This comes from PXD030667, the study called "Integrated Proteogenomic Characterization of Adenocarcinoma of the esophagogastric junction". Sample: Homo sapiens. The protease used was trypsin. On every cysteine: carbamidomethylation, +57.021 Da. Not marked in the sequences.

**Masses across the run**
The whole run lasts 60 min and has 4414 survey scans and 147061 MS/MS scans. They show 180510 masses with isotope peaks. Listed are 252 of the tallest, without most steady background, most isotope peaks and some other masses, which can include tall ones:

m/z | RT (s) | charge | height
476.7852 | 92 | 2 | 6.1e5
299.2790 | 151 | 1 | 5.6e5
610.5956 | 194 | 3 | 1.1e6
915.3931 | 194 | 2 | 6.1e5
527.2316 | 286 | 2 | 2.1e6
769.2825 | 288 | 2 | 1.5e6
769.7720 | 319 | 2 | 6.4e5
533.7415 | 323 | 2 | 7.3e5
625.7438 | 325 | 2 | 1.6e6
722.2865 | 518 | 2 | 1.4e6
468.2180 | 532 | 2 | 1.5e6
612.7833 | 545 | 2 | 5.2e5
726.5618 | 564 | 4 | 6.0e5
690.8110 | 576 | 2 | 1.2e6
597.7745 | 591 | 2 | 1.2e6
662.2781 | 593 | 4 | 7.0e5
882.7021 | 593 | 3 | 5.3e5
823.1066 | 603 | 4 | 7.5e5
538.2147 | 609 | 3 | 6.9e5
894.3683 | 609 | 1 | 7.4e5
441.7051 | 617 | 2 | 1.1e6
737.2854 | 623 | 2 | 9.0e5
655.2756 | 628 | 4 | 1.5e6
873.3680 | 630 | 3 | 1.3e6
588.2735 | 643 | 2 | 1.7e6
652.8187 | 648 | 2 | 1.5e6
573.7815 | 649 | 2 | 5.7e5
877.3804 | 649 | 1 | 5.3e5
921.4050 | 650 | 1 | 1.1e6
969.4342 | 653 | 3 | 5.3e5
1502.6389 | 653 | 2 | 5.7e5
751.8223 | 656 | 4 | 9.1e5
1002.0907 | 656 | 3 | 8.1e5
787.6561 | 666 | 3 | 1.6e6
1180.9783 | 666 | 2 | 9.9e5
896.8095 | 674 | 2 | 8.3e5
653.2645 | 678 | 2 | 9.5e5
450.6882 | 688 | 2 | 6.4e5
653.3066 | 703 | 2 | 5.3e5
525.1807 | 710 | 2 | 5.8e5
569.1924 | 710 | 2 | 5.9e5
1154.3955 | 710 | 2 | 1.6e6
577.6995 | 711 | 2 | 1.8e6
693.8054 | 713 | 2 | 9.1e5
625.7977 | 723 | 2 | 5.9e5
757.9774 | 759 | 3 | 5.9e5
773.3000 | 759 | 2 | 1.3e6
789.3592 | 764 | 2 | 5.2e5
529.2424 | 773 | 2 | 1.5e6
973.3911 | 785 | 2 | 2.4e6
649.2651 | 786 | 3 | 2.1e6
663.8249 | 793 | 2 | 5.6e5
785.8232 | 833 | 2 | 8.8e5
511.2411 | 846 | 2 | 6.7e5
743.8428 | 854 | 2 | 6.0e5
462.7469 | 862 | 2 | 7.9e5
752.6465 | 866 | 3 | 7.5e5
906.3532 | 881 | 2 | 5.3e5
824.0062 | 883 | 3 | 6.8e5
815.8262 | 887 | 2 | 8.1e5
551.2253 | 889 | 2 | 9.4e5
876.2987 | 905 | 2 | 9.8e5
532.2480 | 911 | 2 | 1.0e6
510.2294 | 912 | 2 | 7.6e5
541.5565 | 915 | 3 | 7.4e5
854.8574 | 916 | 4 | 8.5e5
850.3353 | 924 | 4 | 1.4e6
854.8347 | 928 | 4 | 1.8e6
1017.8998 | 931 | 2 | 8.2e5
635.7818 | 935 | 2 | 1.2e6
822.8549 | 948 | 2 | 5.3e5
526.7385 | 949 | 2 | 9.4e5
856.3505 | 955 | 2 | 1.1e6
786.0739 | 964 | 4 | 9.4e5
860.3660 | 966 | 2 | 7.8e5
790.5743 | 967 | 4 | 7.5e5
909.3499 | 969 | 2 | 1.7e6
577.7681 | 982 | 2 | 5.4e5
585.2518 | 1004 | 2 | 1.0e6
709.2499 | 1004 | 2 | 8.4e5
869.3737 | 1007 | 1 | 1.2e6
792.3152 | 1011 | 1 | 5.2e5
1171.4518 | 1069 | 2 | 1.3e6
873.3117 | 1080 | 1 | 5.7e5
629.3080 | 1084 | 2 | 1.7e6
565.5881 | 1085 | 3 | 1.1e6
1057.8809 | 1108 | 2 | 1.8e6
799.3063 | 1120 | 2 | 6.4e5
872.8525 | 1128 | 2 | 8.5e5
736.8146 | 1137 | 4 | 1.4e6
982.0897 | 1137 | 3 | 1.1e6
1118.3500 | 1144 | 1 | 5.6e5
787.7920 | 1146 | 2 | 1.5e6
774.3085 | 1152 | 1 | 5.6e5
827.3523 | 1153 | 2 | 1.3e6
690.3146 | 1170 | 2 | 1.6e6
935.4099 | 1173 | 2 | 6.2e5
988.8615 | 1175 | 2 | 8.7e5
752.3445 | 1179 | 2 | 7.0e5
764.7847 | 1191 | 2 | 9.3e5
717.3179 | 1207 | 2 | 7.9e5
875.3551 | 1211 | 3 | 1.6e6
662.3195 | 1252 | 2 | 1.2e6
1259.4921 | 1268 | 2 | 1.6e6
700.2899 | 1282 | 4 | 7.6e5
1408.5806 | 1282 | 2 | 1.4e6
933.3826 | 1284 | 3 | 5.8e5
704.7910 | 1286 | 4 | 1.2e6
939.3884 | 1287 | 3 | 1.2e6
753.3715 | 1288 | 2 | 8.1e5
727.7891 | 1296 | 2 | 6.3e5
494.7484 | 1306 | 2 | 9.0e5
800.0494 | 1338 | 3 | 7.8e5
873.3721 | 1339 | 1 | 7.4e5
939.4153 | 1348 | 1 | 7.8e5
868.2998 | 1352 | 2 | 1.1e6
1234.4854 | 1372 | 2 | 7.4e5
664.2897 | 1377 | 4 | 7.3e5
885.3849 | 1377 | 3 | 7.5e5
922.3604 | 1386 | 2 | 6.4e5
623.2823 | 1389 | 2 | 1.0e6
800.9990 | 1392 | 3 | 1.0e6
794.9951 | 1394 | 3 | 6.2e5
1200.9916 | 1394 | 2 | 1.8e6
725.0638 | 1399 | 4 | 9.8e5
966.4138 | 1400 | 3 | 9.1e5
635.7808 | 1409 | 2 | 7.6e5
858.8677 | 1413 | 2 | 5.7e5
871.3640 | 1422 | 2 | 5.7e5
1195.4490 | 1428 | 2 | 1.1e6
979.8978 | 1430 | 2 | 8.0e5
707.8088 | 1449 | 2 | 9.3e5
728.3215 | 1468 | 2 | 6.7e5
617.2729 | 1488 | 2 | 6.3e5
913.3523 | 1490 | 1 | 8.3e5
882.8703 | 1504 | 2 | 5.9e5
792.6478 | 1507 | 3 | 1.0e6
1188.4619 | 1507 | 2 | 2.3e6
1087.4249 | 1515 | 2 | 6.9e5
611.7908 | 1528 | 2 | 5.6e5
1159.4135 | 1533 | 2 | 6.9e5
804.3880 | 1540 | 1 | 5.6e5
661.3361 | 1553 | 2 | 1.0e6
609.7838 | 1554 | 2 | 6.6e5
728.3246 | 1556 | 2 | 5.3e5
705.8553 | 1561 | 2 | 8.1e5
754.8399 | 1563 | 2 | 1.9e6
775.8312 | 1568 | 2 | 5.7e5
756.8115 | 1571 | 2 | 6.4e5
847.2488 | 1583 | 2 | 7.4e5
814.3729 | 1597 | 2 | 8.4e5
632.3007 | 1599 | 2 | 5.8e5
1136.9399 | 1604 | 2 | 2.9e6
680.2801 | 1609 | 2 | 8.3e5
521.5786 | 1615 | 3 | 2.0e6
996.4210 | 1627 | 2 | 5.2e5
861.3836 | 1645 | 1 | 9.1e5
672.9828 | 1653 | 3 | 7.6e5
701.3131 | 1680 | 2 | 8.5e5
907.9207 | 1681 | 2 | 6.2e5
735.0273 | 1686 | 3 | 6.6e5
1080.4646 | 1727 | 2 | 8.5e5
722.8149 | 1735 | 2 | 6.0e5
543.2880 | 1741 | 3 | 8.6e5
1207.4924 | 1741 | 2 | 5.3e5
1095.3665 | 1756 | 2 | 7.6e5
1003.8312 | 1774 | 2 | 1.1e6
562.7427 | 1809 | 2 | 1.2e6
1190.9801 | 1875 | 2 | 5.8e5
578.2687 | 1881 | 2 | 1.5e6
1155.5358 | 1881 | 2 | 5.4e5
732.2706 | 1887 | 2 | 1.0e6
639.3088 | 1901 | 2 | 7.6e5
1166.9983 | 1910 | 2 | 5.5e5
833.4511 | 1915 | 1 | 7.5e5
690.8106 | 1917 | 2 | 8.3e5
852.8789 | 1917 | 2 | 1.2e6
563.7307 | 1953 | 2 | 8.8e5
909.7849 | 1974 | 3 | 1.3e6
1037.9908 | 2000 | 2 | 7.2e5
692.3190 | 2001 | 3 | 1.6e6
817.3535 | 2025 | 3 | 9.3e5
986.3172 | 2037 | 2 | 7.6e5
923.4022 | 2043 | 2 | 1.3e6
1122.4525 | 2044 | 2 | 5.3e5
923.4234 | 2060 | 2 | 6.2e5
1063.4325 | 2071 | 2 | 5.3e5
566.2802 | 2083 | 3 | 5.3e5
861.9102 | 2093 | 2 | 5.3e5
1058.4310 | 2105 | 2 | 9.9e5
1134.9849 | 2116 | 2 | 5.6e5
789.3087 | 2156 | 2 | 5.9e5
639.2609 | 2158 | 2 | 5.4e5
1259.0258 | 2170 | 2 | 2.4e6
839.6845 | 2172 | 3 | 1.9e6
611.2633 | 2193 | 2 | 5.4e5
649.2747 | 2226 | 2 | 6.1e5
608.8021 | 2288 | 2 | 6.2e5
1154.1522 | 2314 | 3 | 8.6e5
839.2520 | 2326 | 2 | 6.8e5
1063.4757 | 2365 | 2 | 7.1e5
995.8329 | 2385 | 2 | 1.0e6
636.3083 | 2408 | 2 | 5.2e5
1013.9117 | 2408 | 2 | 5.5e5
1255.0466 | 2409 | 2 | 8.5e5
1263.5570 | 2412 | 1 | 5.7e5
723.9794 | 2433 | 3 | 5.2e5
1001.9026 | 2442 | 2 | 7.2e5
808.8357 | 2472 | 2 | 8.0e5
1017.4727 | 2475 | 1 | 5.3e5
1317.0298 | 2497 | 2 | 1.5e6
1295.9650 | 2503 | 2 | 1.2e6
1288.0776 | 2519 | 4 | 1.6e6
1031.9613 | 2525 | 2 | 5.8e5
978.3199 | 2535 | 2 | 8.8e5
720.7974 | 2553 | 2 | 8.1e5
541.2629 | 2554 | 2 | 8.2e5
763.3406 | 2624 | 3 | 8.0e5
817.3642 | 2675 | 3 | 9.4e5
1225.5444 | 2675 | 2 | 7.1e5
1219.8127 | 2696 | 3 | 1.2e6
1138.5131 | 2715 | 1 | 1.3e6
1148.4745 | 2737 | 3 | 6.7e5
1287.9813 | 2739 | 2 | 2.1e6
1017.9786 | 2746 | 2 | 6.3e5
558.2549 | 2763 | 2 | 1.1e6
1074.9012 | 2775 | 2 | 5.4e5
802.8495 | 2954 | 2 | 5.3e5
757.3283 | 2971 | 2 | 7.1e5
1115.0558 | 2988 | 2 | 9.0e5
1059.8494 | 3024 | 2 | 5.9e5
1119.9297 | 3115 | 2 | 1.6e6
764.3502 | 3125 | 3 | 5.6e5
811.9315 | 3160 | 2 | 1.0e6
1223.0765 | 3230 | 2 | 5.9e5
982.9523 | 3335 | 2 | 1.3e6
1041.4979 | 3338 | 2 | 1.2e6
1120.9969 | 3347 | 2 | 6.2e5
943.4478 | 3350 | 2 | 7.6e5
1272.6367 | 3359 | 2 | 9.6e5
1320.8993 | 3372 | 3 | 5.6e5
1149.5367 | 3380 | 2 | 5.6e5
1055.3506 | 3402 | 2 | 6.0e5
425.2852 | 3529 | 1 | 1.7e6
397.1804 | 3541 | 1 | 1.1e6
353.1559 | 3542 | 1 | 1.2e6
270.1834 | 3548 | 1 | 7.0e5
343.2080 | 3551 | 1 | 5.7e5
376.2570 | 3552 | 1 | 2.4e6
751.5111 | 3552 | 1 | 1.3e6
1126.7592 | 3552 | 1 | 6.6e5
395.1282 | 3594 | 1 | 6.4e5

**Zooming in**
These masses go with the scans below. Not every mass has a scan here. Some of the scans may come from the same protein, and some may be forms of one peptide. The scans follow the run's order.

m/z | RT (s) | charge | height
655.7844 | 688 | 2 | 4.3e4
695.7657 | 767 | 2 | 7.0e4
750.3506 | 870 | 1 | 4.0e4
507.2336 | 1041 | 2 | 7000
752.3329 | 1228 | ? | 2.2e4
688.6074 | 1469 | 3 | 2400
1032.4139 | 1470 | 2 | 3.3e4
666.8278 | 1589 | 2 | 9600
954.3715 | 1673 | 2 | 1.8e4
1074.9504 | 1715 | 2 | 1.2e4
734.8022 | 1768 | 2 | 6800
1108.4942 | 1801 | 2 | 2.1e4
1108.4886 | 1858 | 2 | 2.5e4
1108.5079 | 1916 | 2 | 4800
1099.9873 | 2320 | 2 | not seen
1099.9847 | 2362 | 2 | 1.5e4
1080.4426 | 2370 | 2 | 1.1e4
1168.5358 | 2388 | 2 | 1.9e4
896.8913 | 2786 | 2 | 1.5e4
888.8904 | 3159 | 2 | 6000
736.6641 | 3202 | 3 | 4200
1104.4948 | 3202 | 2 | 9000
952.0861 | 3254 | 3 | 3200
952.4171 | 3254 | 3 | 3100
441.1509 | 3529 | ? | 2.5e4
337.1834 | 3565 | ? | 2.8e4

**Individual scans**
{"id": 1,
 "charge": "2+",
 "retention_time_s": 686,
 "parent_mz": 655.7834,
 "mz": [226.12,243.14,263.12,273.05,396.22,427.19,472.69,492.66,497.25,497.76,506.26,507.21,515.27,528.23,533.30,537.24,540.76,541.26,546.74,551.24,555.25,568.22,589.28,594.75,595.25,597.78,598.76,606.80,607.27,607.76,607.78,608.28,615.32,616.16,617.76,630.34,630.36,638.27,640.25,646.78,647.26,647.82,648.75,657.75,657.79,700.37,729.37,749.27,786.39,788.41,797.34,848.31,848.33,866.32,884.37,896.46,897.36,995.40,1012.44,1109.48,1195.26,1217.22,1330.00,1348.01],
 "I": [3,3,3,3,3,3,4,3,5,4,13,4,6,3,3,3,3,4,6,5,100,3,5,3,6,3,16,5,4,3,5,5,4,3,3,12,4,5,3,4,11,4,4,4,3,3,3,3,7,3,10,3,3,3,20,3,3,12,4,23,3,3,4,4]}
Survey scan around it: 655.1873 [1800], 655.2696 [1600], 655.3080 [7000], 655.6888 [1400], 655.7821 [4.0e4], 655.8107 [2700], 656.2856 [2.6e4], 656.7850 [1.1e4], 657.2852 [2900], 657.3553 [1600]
Peptide call: NSPQSS[+79.9663]PTSTPK, 98%
Fragment matches:
m/z 427.19: b4
m/z 506.26: y10-H3PO4++
m/z 533.30: y5
m/z 546.74: y10-NH3++
m/z 555.25: y10++
m/z 598.76: y11++
m/z 606.80: prec-H3PO4++
m/z 630.34: y6
m/z 646.78: prec-H2O++
m/z 647.26: prec-NH3++
m/z 786.39: y8-H3PO4
m/z 797.34: y7
m/z 884.37: y8
m/z 995.40: y9-NH3
m/z 1012.44: y9
m/z 1109.48: y10

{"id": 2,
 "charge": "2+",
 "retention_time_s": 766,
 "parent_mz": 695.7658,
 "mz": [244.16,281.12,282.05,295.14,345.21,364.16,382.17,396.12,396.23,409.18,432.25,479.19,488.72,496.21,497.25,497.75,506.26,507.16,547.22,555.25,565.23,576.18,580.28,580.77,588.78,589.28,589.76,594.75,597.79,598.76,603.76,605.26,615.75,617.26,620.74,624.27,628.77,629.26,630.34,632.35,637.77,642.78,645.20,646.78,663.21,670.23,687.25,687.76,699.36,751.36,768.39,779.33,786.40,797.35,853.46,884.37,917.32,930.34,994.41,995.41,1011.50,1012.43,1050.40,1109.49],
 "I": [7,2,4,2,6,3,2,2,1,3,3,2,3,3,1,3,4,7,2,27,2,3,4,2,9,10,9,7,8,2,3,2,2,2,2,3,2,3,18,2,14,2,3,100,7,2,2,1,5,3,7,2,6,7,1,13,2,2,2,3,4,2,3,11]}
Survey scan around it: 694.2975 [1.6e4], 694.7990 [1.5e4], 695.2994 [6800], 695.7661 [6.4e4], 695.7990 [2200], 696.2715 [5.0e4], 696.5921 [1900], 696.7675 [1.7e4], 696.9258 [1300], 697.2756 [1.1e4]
Against scan 1, the neutral mass is about 79.96 Da heavier. The peaks in common include scan 1's y6, y7, y8, y9, y10 and y10++. Moved by the same mass: that scan's b4 to 507.16.
Peptide call: NS[+79.9663]PQSS[+79.9663]PTSTPK, 99%
Fragment matches:
m/z 244.16: y2
m/z 281.12: b3-H3PO4
m/z 282.05: b2
m/z 345.21: y3
m/z 409.18: b4-H3PO4
m/z 432.25: y4
m/z 496.21: b5-H3PO4
m/z 506.26: y10-H3PO4++
m/z 507.16: b4
m/z 555.25: y10++
m/z 576.18: b5-H2O
m/z 589.76: y11-H3PO4++
m/z 630.34: y6
m/z 646.78: prec-H3PO4++
m/z 663.21: b6-H3PO4
m/z 687.25: prec-NH3++
m/z 699.36: y7-H3PO4
m/z 779.33: y7-H2O
m/z 786.40: y8-H3PO4
m/z 797.35: y7
m/z 884.37: y8
m/z 994.41: y9-H2O
m/z 995.41: y9-NH3
m/z 1011.50: y10-H3PO4
m/z 1012.43: y9
m/z 1109.49: y10

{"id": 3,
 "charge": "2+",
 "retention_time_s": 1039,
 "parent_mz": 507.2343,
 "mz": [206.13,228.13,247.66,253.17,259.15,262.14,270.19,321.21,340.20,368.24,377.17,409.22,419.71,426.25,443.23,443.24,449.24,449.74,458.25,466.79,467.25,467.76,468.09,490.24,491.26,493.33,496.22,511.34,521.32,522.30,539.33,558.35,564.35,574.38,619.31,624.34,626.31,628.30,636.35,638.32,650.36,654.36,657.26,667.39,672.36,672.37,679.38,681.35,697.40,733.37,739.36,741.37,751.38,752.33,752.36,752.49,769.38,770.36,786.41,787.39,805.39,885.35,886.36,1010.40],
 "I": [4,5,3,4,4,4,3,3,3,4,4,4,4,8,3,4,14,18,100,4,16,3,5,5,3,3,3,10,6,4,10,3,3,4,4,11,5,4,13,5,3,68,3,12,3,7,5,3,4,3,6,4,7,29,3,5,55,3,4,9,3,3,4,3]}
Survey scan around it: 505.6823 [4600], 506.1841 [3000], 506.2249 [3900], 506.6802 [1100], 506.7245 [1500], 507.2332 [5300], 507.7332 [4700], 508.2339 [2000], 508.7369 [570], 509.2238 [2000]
Peptide call: RLSS[+79.9663]LDDK, 75%; else RLS[+79.9663]SLDDK, 20%
The peaks do not settle the modification site.
Fragment matches, assuming the first:
m/z 253.17: b2-NH3
m/z 262.14: y2
m/z 270.19: b2
m/z 340.20: b3-NH3
m/z 377.17: y3
m/z 426.25: b4-H3PO4
m/z 458.25: prec-H3PO4++
m/z 490.24: y4
m/z 539.33: b5-H3PO4
m/z 619.31: b5-H2O
m/z 654.36: b6-H3PO4
m/z 657.26: y5
m/z 752.33: b6
m/z 769.38: b7-H3PO4

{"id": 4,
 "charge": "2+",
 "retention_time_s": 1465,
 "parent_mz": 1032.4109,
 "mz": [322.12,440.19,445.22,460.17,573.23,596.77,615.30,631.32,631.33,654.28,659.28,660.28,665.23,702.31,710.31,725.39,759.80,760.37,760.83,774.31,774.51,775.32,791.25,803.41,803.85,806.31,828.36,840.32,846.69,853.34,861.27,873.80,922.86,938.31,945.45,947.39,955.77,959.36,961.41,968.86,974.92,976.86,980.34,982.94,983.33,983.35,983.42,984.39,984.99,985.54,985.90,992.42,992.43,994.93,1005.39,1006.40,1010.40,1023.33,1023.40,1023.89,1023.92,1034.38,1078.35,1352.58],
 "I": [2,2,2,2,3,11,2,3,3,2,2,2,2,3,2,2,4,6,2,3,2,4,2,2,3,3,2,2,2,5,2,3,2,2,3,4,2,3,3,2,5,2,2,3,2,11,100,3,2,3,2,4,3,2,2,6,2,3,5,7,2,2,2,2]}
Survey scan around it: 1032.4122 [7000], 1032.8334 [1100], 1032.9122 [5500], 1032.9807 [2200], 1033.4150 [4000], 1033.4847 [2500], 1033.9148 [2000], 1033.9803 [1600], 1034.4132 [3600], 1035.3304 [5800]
Peptide call: TEEGEIDYS[+79.9663]AEEGENRR, 90%
Fragment matches:
m/z 596.77: y10-H3PO4++
m/z 631.32: y5
m/z 654.28: y11-H3PO4++
m/z 659.28: b6
m/z 759.80: y12++
m/z 760.37: y6
m/z 774.31: b7
m/z 803.85: y14-H3PO4++
m/z 983.42: prec-H3PO4++
m/z 1006.40: b9-H3PO4
m/z 1023.40: prec-H2O++
m/z 1023.89: prec-NH3++

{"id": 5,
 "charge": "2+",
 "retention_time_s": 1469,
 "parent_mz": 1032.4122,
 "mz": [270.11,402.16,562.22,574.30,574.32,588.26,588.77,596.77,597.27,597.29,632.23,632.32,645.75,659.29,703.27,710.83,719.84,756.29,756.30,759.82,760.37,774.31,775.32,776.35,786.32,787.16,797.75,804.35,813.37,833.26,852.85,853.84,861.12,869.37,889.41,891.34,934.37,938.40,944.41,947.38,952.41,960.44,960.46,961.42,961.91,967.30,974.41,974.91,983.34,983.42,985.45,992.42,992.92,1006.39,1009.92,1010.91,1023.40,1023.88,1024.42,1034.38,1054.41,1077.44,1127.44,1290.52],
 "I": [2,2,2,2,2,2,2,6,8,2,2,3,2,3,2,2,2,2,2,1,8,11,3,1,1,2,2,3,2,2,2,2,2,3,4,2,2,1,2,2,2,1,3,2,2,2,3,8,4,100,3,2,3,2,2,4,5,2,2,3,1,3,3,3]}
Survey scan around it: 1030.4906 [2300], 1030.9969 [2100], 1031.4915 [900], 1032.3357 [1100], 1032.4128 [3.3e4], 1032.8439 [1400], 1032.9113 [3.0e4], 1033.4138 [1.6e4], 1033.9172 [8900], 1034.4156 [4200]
Same precursor as scan 4 and at about the same time. The peaks in common include that scan's b6, b7, y6 and y12++.
Peptide call: TEEGEIDYS[+79.9663]AEEGENRR, 99%
Fragment matches:
m/z 574.30: y4
m/z 596.77: y10-H3PO4++
m/z 597.27: y10-H3PO4++ iso1
m/z 645.75: y10++
m/z 659.29: b6
m/z 703.27: y11++
m/z 710.83: y12-H3PO4++
m/z 756.30: b7-H2O
m/z 759.82: y12++
m/z 760.37: y6
m/z 774.31: b7
m/z 852.85: y14++
m/z 889.41: y7
m/z 960.46: y8
m/z 983.42: prec-H3PO4++
m/z 1006.39: b9-H3PO4
m/z 1023.40: prec-H2O++
m/z 1077.44: b10-H3PO4
m/z 1127.44: y9
m/z 1290.52: y10

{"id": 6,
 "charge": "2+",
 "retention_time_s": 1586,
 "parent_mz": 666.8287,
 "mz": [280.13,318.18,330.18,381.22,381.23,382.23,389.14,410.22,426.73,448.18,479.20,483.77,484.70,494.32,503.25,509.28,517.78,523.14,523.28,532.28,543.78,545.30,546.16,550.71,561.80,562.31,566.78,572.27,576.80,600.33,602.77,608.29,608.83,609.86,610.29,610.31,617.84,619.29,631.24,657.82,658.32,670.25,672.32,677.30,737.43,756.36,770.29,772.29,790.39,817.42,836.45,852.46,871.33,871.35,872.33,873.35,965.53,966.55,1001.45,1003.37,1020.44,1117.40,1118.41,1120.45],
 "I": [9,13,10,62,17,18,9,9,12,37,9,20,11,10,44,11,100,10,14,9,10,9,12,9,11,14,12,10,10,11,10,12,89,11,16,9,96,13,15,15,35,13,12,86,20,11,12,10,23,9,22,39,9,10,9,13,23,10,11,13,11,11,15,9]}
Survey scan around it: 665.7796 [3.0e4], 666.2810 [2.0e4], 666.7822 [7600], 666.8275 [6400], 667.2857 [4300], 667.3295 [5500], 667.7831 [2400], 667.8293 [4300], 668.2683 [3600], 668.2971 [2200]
Peptide call: LSS[+79.9663]LDDKIPHK, 95%
Fragment matches:
m/z 381.22: y3
m/z 426.73: y7++
m/z 494.32: y4
m/z 517.78: y9-H3PO4++
m/z 566.78: y9++
m/z 610.29: y10++
m/z 617.84: prec-H3PO4++
m/z 657.82: prec-H2O++
m/z 658.32: prec-NH3++
m/z 737.43: y6
m/z 852.46: y7
m/z 965.53: y8

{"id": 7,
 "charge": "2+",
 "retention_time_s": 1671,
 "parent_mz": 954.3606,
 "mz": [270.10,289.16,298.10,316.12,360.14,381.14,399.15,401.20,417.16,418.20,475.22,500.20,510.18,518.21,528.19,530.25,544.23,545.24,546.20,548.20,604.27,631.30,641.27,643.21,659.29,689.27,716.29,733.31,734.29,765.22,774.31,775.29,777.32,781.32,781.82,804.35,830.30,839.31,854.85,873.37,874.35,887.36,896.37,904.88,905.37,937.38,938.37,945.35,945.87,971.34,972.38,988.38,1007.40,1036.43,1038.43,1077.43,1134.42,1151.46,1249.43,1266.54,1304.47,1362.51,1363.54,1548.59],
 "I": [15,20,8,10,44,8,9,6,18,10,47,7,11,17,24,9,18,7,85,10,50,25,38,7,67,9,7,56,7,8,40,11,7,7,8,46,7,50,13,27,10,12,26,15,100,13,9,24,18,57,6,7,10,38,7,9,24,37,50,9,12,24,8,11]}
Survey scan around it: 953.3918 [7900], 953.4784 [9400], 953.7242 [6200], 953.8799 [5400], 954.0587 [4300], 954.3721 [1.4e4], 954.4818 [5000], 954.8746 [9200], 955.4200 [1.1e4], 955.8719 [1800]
Relative to scan 4, the neutral mass is about 156.10 Da lighter. Shared peaks include scan 4's b6 and b7. Shifted by that mass: that scan's y5 to 475.22 (y4 here), y6 to 604.27 (y5 here).
Peptide call: TEEGEIDYS[+79.9663]AEEGENR, 99%
Fragment matches:
m/z 289.16: y2
m/z 298.10: internal EEG-H2O
m/z 316.12: internal EEG
m/z 360.14: b3
m/z 399.15: b4-H2O
m/z 417.16: b4
m/z 418.20: y3
m/z 475.22: y4
m/z 518.21: a5
m/z 528.19: b5-H2O
m/z 546.20: b5
m/z 604.27: y5
m/z 641.27: b6-H2O
m/z 659.29: b6
m/z 716.29: y6-NH3
m/z 733.31: y6
m/z 774.31: b7
m/z 804.35: y7
m/z 830.30: y14-H2O++
m/z 839.31: y14++
m/z 854.85: y15-H3PO4++
m/z 873.37: y8-H3PO4
m/z 905.37: prec-H3PO4++
m/z 937.38: b8
m/z 945.35: prec-H2O++
m/z 971.34: y8
m/z 1036.43: y9-H3PO4
m/z 1077.43: b10-H3PO4
m/z 1134.42: y9
m/z 1151.46: y10-H3PO4
m/z 1249.43: y10
m/z 1304.47: b11
m/z 1362.51: y11
m/z 1548.59: y13

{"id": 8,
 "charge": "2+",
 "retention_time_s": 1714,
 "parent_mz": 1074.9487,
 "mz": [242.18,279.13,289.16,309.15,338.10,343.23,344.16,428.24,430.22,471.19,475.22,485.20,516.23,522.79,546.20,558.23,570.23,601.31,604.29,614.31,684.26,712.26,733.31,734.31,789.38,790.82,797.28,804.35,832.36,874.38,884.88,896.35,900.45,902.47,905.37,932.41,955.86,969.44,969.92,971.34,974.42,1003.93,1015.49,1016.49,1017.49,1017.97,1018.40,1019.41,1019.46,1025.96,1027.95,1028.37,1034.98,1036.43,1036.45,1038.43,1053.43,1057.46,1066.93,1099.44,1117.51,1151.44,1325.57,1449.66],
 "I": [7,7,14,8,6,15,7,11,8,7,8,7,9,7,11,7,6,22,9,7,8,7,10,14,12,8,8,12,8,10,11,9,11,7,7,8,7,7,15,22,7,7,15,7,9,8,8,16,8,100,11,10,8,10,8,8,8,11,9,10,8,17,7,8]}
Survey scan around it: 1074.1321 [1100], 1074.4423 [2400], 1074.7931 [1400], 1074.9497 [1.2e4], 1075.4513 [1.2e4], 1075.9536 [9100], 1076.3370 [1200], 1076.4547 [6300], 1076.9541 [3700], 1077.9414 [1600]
Against scan 7, this peptide measures about 241.18 Da heavier. The peaks in common include that scan's y2, y4, y6, y7 and y8. Shifted by that mass: that scan's b3 to 601.31 (b5 here), b6 to 900.45 (b8 here), b7 to 1015.49 (b9 here).
Peptide call: LKTEEGEIDYS[+79.9663]AEEGENR, 99%
Fragment matches:
m/z 242.18: b2
m/z 289.16: y2
m/z 343.23: b3
m/z 475.22: y4
m/z 601.31: b5
m/z 733.31: y6
m/z 804.35: y7
m/z 900.45: b8
m/z 905.37: y16-H3PO4++
m/z 969.44: y17-H3PO4++
m/z 971.34: y8
m/z 1015.49: b9
m/z 1018.40: y17++
m/z 1025.96: prec-H3PO4++
m/z 1036.43: y9-H3PO4
m/z 1151.44: y10-H3PO4

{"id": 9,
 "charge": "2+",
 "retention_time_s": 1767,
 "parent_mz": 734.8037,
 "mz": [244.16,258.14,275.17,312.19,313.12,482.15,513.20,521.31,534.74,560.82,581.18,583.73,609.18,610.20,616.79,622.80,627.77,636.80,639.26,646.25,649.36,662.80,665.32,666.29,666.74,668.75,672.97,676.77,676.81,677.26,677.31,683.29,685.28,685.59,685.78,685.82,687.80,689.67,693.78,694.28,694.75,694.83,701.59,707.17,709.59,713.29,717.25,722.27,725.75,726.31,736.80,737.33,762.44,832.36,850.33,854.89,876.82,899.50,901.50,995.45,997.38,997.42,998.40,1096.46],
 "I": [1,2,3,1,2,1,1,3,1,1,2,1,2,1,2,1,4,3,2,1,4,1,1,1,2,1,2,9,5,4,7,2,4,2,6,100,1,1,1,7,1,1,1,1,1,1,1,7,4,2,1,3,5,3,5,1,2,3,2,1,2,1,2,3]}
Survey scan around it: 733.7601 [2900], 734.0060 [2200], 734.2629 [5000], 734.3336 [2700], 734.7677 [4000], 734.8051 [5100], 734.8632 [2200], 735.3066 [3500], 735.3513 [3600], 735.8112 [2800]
Peptide call: GS[+79.9663]DDDHIQFVQK, 99%
Fragment matches:
m/z 258.14: y2-NH3
m/z 275.17: y2
m/z 521.31: y4
m/z 609.18: b6-H3PO4
m/z 622.80: y10++
m/z 649.36: y5
m/z 685.82: prec-H3PO4++
m/z 707.17: b6
m/z 722.27: b7-H3PO4
m/z 762.44: y6
m/z 850.33: b8-H3PO4
m/z 899.50: y7
m/z 997.38: b9-H3PO4
m/z 1096.46: b10-H3PO4

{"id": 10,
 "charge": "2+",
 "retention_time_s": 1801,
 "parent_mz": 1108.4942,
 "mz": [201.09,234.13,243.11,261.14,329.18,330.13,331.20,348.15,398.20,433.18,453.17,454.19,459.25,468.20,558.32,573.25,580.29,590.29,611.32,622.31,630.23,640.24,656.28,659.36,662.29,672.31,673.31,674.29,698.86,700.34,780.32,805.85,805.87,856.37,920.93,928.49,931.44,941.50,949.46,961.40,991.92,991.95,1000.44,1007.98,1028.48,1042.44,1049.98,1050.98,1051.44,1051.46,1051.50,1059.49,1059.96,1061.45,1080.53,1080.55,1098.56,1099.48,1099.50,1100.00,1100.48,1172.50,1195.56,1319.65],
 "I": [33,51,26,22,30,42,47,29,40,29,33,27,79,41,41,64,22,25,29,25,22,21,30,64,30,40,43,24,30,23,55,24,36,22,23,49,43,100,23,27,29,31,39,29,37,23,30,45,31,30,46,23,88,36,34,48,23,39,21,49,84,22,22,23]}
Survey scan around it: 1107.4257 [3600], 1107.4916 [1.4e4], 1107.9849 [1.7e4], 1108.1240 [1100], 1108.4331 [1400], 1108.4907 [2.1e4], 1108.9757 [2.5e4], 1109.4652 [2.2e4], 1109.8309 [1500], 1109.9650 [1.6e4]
Peptide call: QISSSSTGCLSS[+79.9663]PNATVQSPK, 65%; else QISSSSTGCLS[+79.9663]SPNATVQSPK, 25%
The peaks do not settle the modification site.
Fragment matches, assuming the first:
m/z 329.18: b3
m/z 331.20: y3
m/z 398.20: b4-H2O
m/z 459.25: y4
m/z 558.32: y5
m/z 573.25: b6-NH3
m/z 659.36: y6
m/z 673.31: b7-H2O
m/z 674.29: b7-NH3
m/z 941.50: y9
m/z 1059.49: prec-H3PO4++
m/z 1099.50: prec-H2O++
m/z 1100.00: prec-NH3++

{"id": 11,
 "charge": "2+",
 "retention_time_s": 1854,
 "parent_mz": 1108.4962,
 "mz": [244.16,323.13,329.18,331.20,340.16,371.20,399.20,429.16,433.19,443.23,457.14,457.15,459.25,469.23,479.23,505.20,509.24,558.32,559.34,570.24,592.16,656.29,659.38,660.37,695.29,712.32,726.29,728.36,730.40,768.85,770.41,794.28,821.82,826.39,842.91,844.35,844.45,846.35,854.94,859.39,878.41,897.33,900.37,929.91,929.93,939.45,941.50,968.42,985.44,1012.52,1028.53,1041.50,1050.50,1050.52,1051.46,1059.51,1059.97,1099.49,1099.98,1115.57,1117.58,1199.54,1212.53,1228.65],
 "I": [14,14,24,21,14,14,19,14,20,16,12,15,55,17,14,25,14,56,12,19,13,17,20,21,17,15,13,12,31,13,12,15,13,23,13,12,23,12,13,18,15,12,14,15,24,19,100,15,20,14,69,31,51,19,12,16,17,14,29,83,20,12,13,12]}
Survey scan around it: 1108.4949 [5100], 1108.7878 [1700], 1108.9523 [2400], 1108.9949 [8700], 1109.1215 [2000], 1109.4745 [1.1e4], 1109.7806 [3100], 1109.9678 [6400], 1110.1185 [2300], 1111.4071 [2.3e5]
Peptide call: QISS[+79.9663]SSTGCLSSPNATVQSPK, 30%; else QISSSS[+79.9663]TGCLSSPNATVQSPK, 25%; else QISSS[+79.9663]STGCLSSPNATVQSPK, 25%; else QISSSST[+79.9663]GCLSSPNATVQSPK, 15%
The peaks do not settle the modification site.
Fragment matches, assuming the first:
m/z 244.16: y2
m/z 329.18: b3
m/z 331.20: y3
m/z 459.25: y4
m/z 558.32: y5
m/z 659.38: y6
m/z 730.40: y7
m/z 844.45: y8
m/z 941.50: y9
m/z 1028.53: y10
m/z 1059.51: prec-H3PO4++
m/z 1099.49: prec-H2O++
m/z 1099.98: prec-NH3++
m/z 1115.57: y11
m/z 1228.65: y12

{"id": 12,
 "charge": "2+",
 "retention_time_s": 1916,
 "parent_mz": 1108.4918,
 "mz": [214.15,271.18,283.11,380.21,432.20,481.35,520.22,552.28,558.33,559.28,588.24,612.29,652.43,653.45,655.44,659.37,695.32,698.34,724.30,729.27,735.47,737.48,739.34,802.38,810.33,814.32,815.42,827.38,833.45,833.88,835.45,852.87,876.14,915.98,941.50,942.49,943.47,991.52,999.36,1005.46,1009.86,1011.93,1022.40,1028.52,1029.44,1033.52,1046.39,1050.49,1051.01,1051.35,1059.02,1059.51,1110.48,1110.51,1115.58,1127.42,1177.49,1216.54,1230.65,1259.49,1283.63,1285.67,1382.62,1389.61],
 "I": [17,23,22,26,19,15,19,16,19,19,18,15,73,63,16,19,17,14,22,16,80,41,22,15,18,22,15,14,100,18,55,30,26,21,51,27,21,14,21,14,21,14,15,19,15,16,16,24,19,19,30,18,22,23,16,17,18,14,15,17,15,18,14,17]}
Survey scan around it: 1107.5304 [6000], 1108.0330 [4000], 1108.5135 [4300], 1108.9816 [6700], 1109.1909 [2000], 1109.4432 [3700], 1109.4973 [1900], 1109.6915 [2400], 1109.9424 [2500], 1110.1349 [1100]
Peptide call: QISS[+79.9663]SSTGCLSSPNATVQSPK, 25%; else QISSS[+79.9663]STGCLSSPNATVQSPK, 20%; else QISSSS[+79.9663]TGCLSSPNATVQSPK, 20%; else QIS[+79.9663]SSSTGCLSSPNATVQSPK, 10%; else something unlisted, 25%
The peaks do not settle the modification site.
Fragment matches, assuming the first:
m/z 214.15: a2
m/z 558.33: y5
m/z 659.37: y6
m/z 941.50: y9
m/z 1028.52: y10
m/z 1059.51: prec-H3PO4++
m/z 1115.58: y11
m/z 1177.49: b12-H3PO4

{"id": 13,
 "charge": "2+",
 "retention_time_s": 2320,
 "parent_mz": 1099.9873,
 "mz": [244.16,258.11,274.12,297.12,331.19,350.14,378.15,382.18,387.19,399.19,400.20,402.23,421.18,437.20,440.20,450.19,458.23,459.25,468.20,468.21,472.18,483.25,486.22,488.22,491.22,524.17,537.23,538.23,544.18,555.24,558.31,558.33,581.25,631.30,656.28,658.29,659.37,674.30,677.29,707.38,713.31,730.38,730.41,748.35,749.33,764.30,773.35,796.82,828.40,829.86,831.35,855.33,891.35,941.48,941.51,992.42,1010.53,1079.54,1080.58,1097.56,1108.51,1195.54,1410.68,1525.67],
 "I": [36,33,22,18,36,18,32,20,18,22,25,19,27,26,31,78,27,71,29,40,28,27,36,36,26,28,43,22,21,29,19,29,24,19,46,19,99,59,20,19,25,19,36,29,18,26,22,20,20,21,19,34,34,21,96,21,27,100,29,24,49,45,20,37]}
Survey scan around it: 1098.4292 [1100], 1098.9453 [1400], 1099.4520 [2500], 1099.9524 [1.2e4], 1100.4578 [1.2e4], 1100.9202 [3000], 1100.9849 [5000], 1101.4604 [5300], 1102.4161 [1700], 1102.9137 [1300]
Peptide call: [-17.0265]-QISSSSTGCLSS[+79.9663]PNATVQSPK, 95%
Fragment matches:
m/z 244.16: y2
m/z 274.12: internal CL
m/z 331.19: y3
m/z 399.19: b4
m/z 459.25: y4
m/z 468.21: b5-H2O
m/z 486.22: b5
m/z 555.24: b6-H2O
m/z 558.33: y5
m/z 656.28: b7-H2O
m/z 659.37: y6
m/z 674.30: b7
m/z 713.31: b8-H2O
m/z 730.41: y7
m/z 891.35: b9
m/z 941.51: y9
m/z 1010.53: y10-H3PO4
m/z 1097.56: y11-H3PO4
m/z 1108.51: y10
m/z 1195.54: y11
m/z 1525.67: y14

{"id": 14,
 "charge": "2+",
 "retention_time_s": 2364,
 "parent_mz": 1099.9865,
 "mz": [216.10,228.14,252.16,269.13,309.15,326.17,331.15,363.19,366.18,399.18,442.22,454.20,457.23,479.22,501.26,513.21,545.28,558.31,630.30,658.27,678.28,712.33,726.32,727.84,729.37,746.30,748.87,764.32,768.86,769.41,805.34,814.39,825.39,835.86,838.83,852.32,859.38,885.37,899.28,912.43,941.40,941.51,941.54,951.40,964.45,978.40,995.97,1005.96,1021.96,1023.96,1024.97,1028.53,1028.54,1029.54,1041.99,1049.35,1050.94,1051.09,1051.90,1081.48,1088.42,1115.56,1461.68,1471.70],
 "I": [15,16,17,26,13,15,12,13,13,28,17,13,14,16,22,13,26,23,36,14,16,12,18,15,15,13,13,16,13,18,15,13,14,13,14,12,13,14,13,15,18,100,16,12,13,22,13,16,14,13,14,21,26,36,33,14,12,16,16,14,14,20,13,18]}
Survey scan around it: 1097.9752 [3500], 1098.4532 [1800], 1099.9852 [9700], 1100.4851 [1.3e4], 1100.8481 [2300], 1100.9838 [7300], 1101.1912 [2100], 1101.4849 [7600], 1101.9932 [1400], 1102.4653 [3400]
Peptide call: [-17.0265]-QISSS[+79.9663]STGCLSSPNATVQSPK, 30%; else [-17.0265]-QISSSS[+79.9663]TGCLSSPNATVQSPK, 30%; else [-17.0265]-QISSSST[+79.9663]GCLSSPNATVQSPK, 20%; else something unlisted, 20%
The peaks do not settle the modification site.
Fragment matches, assuming the first:
m/z 399.18: b4
m/z 442.22: y4-NH3
m/z 558.31: y5
m/z 941.51: y9
m/z 1028.54: y10
m/z 1115.56: y11

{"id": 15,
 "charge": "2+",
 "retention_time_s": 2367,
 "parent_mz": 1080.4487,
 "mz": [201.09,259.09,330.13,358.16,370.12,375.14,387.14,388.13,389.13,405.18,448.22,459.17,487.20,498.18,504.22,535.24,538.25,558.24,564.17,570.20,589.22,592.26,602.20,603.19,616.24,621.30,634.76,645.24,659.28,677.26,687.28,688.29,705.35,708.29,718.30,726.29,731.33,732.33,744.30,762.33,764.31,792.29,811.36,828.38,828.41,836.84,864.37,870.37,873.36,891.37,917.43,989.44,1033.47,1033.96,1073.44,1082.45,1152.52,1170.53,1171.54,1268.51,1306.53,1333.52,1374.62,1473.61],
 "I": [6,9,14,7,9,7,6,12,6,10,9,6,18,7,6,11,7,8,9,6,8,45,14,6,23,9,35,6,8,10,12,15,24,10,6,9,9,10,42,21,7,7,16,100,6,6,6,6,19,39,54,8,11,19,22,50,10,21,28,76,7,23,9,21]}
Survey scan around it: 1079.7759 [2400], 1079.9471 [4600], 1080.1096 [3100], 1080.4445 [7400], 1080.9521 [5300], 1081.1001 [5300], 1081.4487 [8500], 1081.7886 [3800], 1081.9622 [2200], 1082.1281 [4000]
Peptide call: VEEEEAGFPS[+79.9663]SPDLGSEGSR picked at isotope +1, 90%
Fragment matches:
m/z 259.09: internal EE
m/z 330.13: internal EEA
m/z 358.16: b3
m/z 370.12: internal EEE-H2O
m/z 388.13: internal EEE
m/z 405.18: internal EAGF
m/z 448.22: y4
m/z 459.17: internal EEEA
m/z 487.20: b4
m/z 535.24: y5
m/z 564.17: internal PS[+79.9663]SPD
m/z 592.26: y6
m/z 616.24: b5
m/z 634.76: y12++
m/z 659.28: a6
m/z 677.26: internal PS[+79.9663]SPDL
m/z 687.28: b6
m/z 688.29: b6 iso1
m/z 705.35: y7
m/z 708.29: y13++
m/z 726.29: b7-H2O
m/z 744.30: b7
m/z 836.84: y16++
m/z 873.36: b8-H2O
m/z 891.37: b8
m/z 917.43: y9
m/z 1170.53: y12-H3PO4
m/z 1171.54: y12-H3PO4 iso1
m/z 1268.51: y12
m/z 1374.62: y14-H3PO4

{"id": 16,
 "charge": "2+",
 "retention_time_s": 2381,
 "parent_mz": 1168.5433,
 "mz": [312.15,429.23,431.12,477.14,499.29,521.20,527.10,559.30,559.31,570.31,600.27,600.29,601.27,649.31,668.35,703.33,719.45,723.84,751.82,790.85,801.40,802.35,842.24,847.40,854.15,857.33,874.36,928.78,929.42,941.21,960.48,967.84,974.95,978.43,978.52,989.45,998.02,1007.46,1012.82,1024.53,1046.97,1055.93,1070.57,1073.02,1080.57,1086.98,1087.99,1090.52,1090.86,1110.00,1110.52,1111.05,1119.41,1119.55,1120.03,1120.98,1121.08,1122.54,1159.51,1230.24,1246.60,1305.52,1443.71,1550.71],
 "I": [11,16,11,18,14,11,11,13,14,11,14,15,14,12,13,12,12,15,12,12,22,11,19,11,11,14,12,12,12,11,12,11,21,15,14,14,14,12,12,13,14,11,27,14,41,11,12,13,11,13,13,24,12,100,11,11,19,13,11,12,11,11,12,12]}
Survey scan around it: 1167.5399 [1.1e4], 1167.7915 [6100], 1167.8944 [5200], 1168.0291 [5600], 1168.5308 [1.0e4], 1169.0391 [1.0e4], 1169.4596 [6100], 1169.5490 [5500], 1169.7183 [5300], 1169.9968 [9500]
Peptide call: none found

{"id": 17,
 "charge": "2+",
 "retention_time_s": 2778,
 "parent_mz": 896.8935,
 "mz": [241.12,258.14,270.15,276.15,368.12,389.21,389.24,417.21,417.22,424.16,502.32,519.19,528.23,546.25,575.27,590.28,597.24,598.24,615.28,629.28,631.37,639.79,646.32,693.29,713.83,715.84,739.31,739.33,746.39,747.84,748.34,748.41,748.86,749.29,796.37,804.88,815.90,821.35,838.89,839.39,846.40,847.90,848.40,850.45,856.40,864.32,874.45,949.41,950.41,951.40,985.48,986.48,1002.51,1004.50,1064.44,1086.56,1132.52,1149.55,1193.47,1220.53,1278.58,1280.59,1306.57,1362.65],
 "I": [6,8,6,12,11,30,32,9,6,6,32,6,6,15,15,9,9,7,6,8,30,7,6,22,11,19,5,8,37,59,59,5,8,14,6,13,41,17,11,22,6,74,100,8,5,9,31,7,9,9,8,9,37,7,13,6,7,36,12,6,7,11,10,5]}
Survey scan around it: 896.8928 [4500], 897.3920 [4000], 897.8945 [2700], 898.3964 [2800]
Peptide call: SLS[+79.9663]FEM[+15.9949]QQDELIEK, 80%; else S[+79.9663]LSFEM[+15.9949]QQDELIEK, 20%
The peaks do not settle the modification site.
Fragment matches, assuming the first:
m/z 258.14: y2-H2O
m/z 270.15: b3-H3PO4
m/z 276.15: y2
m/z 368.12: b3
m/z 389.24: y3
m/z 417.21: b4-H3PO4
m/z 502.32: y4
m/z 519.19: internal M[+15.9949]QQD
m/z 546.25: b5-H3PO4
m/z 575.27: y9++
m/z 631.37: y5
m/z 639.79: y10++
m/z 693.29: b6-H3PO4
m/z 746.39: y6
m/z 747.84: y12-H3PO4++
m/z 748.34: y12-H3PO4++ iso1
m/z 821.35: b7-H3PO4
m/z 847.90: prec-H3PO4++
m/z 848.40: prec-H3PO4++ iso1
m/z 874.45: y7
m/z 949.41: b8-H3PO4
m/z 950.41: b8-H3PO4 iso1
m/z 985.48: y8-NH3
m/z 986.48: y8-NH3 iso1
m/z 1002.51: y8
m/z 1064.44: b9-H3PO4
m/z 1132.52: y9-NH3
m/z 1149.55: y9
m/z 1193.47: b10-H3PO4
m/z 1278.58: y10
m/z 1306.57: b11-H3PO4

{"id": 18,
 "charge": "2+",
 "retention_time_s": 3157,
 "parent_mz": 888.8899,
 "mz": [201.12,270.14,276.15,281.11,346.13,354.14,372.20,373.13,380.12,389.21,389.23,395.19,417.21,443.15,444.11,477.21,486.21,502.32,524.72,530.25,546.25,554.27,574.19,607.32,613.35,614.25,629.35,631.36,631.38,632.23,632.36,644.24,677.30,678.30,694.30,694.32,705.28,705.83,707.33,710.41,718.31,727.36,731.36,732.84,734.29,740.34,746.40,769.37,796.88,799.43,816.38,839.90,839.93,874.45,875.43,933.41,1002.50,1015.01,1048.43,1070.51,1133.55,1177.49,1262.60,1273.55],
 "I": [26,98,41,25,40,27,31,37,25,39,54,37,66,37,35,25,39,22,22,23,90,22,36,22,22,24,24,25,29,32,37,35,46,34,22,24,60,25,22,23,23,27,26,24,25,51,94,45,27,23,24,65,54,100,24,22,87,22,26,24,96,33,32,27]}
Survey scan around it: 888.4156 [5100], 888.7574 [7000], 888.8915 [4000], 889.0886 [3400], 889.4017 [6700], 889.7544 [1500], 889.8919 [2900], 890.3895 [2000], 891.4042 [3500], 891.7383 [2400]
Peptide call: SLS[+79.9663]FEMQQDELIEK, 70%; else S[+79.9663]LSFEMQQDELIEK, 30%
The peaks do not settle the modification site.
Fragment matches, assuming the first:
m/z 201.12: b2
m/z 270.14: b3-H3PO4
m/z 276.15: y2
m/z 389.23: y3
m/z 417.21: b4-H3PO4
m/z 502.32: y4
m/z 546.25: b5-H3PO4
m/z 613.35: y5-H2O
m/z 631.36: y5
m/z 644.24: b5
m/z 677.30: b6-H3PO4
m/z 746.40: y6
m/z 839.90: prec-H3PO4++
m/z 874.45: y7
m/z 933.41: b8-H3PO4
m/z 1002.50: y8
m/z 1048.43: b9-H3PO4
m/z 1133.55: y9
m/z 1177.49: b10-H3PO4
m/z 1262.60: y10

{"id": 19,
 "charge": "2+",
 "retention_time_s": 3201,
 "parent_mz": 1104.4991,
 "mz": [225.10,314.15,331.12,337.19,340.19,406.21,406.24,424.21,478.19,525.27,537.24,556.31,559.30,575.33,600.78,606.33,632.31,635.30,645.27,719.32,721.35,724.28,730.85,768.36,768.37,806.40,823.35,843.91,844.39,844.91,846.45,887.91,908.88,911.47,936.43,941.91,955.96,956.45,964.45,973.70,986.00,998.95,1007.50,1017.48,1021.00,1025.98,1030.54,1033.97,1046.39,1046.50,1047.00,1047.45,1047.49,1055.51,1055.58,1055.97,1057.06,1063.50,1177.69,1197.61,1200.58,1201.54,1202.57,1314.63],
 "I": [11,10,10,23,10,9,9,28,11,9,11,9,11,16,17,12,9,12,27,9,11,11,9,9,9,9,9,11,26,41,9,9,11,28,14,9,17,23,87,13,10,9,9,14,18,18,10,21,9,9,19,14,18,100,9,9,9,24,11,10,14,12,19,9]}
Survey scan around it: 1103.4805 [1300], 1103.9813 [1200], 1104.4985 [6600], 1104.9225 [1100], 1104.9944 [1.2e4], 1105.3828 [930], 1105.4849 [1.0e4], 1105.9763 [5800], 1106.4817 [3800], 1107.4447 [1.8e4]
Peptide call: S[+79.9663]LPGSPEFLHQEACPFVGR, 98%
Fragment matches:
m/z 337.19: b4-H3PO4
m/z 424.21: b5-H3PO4
m/z 575.33: y5
m/z 600.78: y10++
m/z 730.85: y12++
m/z 768.36: b14-H3PO4++
m/z 806.40: y7
m/z 843.91: y14++
m/z 955.96: y17-NH3++
m/z 964.45: y17++
m/z 1021.00: y18++
m/z 1055.51: prec-H3PO4++
m/z 1063.50: y9
m/z 1200.58: y10

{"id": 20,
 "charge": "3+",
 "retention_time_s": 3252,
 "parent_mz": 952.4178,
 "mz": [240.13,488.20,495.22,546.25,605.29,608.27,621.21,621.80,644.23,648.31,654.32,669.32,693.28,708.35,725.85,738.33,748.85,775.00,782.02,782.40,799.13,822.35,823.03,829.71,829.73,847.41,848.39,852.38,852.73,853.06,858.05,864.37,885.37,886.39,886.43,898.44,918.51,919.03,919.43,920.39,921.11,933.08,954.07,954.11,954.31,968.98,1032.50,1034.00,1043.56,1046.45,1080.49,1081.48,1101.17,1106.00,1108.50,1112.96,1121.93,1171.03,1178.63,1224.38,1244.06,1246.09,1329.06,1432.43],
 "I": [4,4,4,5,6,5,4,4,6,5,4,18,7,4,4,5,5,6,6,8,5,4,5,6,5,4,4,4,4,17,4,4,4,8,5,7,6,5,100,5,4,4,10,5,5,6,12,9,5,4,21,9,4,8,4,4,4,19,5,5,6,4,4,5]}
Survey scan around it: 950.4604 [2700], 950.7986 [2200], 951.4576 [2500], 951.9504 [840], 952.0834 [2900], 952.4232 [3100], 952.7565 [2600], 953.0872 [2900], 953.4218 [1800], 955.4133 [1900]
Peptide call: S[+79.9663]LSFEM[+15.9949]QQDELIEKPMSPMQYAR picked at isotope +1, 65%; else SLS[+79.9663]FEM[+15.9949]QQDELIEKPMSPMQYAR picked at isotope +1, 20%; else something unlisted, 15%
The peaks do not settle the modification site.
Fragment matches, assuming the first:
m/z 546.25: b5-H3PO4
m/z 644.23: b5
m/z 669.32: y11++
m/z 693.28: b6-H3PO4
m/z 725.85: y12++
m/z 782.40: y13++
m/z 829.71: y20+++
m/z 919.43: prec-H3PO4+++
m/z 1032.50: y17++
m/z 1080.49: y9
m/z 1106.00: y18++
m/z 1244.06: y20++

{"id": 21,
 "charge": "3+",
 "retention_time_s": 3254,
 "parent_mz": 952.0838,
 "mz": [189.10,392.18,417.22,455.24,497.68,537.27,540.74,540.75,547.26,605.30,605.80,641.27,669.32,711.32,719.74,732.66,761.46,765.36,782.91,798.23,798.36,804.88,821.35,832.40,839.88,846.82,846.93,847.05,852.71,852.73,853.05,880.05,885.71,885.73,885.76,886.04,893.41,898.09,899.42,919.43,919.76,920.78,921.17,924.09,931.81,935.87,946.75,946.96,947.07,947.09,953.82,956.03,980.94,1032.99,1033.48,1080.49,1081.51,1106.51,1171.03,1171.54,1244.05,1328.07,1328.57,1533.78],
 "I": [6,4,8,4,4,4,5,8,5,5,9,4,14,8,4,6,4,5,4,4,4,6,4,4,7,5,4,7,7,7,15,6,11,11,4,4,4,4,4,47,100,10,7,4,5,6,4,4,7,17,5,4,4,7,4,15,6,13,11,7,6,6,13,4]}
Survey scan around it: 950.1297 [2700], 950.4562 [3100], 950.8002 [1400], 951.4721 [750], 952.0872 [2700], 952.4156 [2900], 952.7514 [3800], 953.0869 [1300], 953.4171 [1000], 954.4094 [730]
Peptide call: S[+79.9663]LSFEM[+15.9949]QQDELIEKPMSPMQYAR, 75%; else SLS[+79.9663]FEM[+15.9949]QQDELIEKPMSPMQYAR, 15%
The peaks do not settle the modification site.
Fragment matches, assuming the first:
m/z 392.18: y3-NH3
m/z 537.27: y4
m/z 540.75: y9++
m/z 669.32: y11++
m/z 765.36: y6
m/z 821.35: b7-H3PO4
m/z 846.93: y14++
m/z 919.43: prec-H3PO4+++
m/z 919.76: prec-H3PO4+++ iso1
m/z 1080.49: y9
m/z 1244.05: y20++

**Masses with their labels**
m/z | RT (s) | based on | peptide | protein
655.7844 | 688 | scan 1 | NSPQSS[+79.9663]PTSTPK | IVNS1ABP
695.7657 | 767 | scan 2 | NS[+79.9663]PQSS[+79.9663]PTSTPK | IVNS1ABP
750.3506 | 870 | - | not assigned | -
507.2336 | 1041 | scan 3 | RLSS[+79.9663]LDDK (site uncertain) | TESK2
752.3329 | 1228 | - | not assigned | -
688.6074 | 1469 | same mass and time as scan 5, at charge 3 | TEEGEIDYS[+79.9663]AEEGENRR | HNRNPLL
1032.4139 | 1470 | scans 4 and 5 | TEEGEIDYS[+79.9663]AEEGENRR | HNRNPLL
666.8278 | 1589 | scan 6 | LSS[+79.9663]LDDKIPHK | TESK2
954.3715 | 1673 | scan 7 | TEEGEIDYS[+79.9663]AEEGENR | HNRNPLL
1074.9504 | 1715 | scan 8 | LKTEEGEIDYS[+79.9663]AEEGENR | HNRNPLL
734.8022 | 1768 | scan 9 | GS[+79.9663]DDDHIQFVQK | IVNS1ABP
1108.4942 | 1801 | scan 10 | QISSSSTGCLSS[+79.9663]PNATVQSPK (site uncertain) | IVNS1ABP
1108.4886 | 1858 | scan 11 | QISS[+79.9663]SSTGCLSSPNATVQSPK (site uncertain) | IVNS1ABP
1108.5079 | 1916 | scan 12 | QISS[+79.9663]SSTGCLSSPNATVQSPK (only a guess) | IVNS1ABP, if the peptide is right
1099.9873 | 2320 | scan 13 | [-17.0265]-QISSSSTGCLSS[+79.9663]PNATVQSPK | IVNS1ABP
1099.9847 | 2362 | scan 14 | [-17.0265]-QISSS[+79.9663]STGCLSSPNATVQSPK (only a guess) | IVNS1ABP, if the peptide is right
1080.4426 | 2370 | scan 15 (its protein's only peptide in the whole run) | VEEEEAGFPS[+79.9663]SPDLGSEGSR picked at isotope +1 | ZKSCAN3 (rests on one peptide)
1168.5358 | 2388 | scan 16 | not assigned | -
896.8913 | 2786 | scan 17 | SLS[+79.9663]FEM[+15.9949]QQDELIEK (site uncertain) | IVNS1ABP
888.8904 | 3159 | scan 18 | SLS[+79.9663]FEMQQDELIEK (site uncertain) | IVNS1ABP
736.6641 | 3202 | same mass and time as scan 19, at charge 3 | S[+79.9663]LPGSPEFLHQEACPFVGR | TESK2
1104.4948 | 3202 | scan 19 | S[+79.9663]LPGSPEFLHQEACPFVGR | TESK2
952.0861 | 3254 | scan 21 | S[+79.9663]LSFEM[+15.9949]QQDELIEKPMSPMQYAR (site uncertain) | IVNS1ABP
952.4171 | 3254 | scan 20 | S[+79.9663]LSFEM[+15.9949]QQDELIEKPMSPMQYAR picked at isotope +1 (uncertain) | IVNS1ABP, if the peptide is right
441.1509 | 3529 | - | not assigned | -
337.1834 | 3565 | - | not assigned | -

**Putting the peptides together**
- Scans 1, 2, 9, 10, 11, 13, 17, 18 and 21: 5 peptides of Influenza virus NS1A-binding protein (IVNS1ABP, Q9Y6Y0). These scans cover residues 245-256, 266-286, 321-332 and 336-358 of its 642 residues. Scans 12, 14 and 20 may belong here too.
- Scans 3, 6 and 19: 3 peptides of Dual specificity testis-specific protein kinase 2 (TESK2, Q96S53). These scans cover residues 343-354 and 456-474 of its 571 residues.
- Scans 4, 5, 7 and 8: 3 peptides of Heterogeneous nuclear ribonucleoprotein L-like (HNRNPLL, Q8WVV9). These scans cover residues 25-43 of its 542 residues.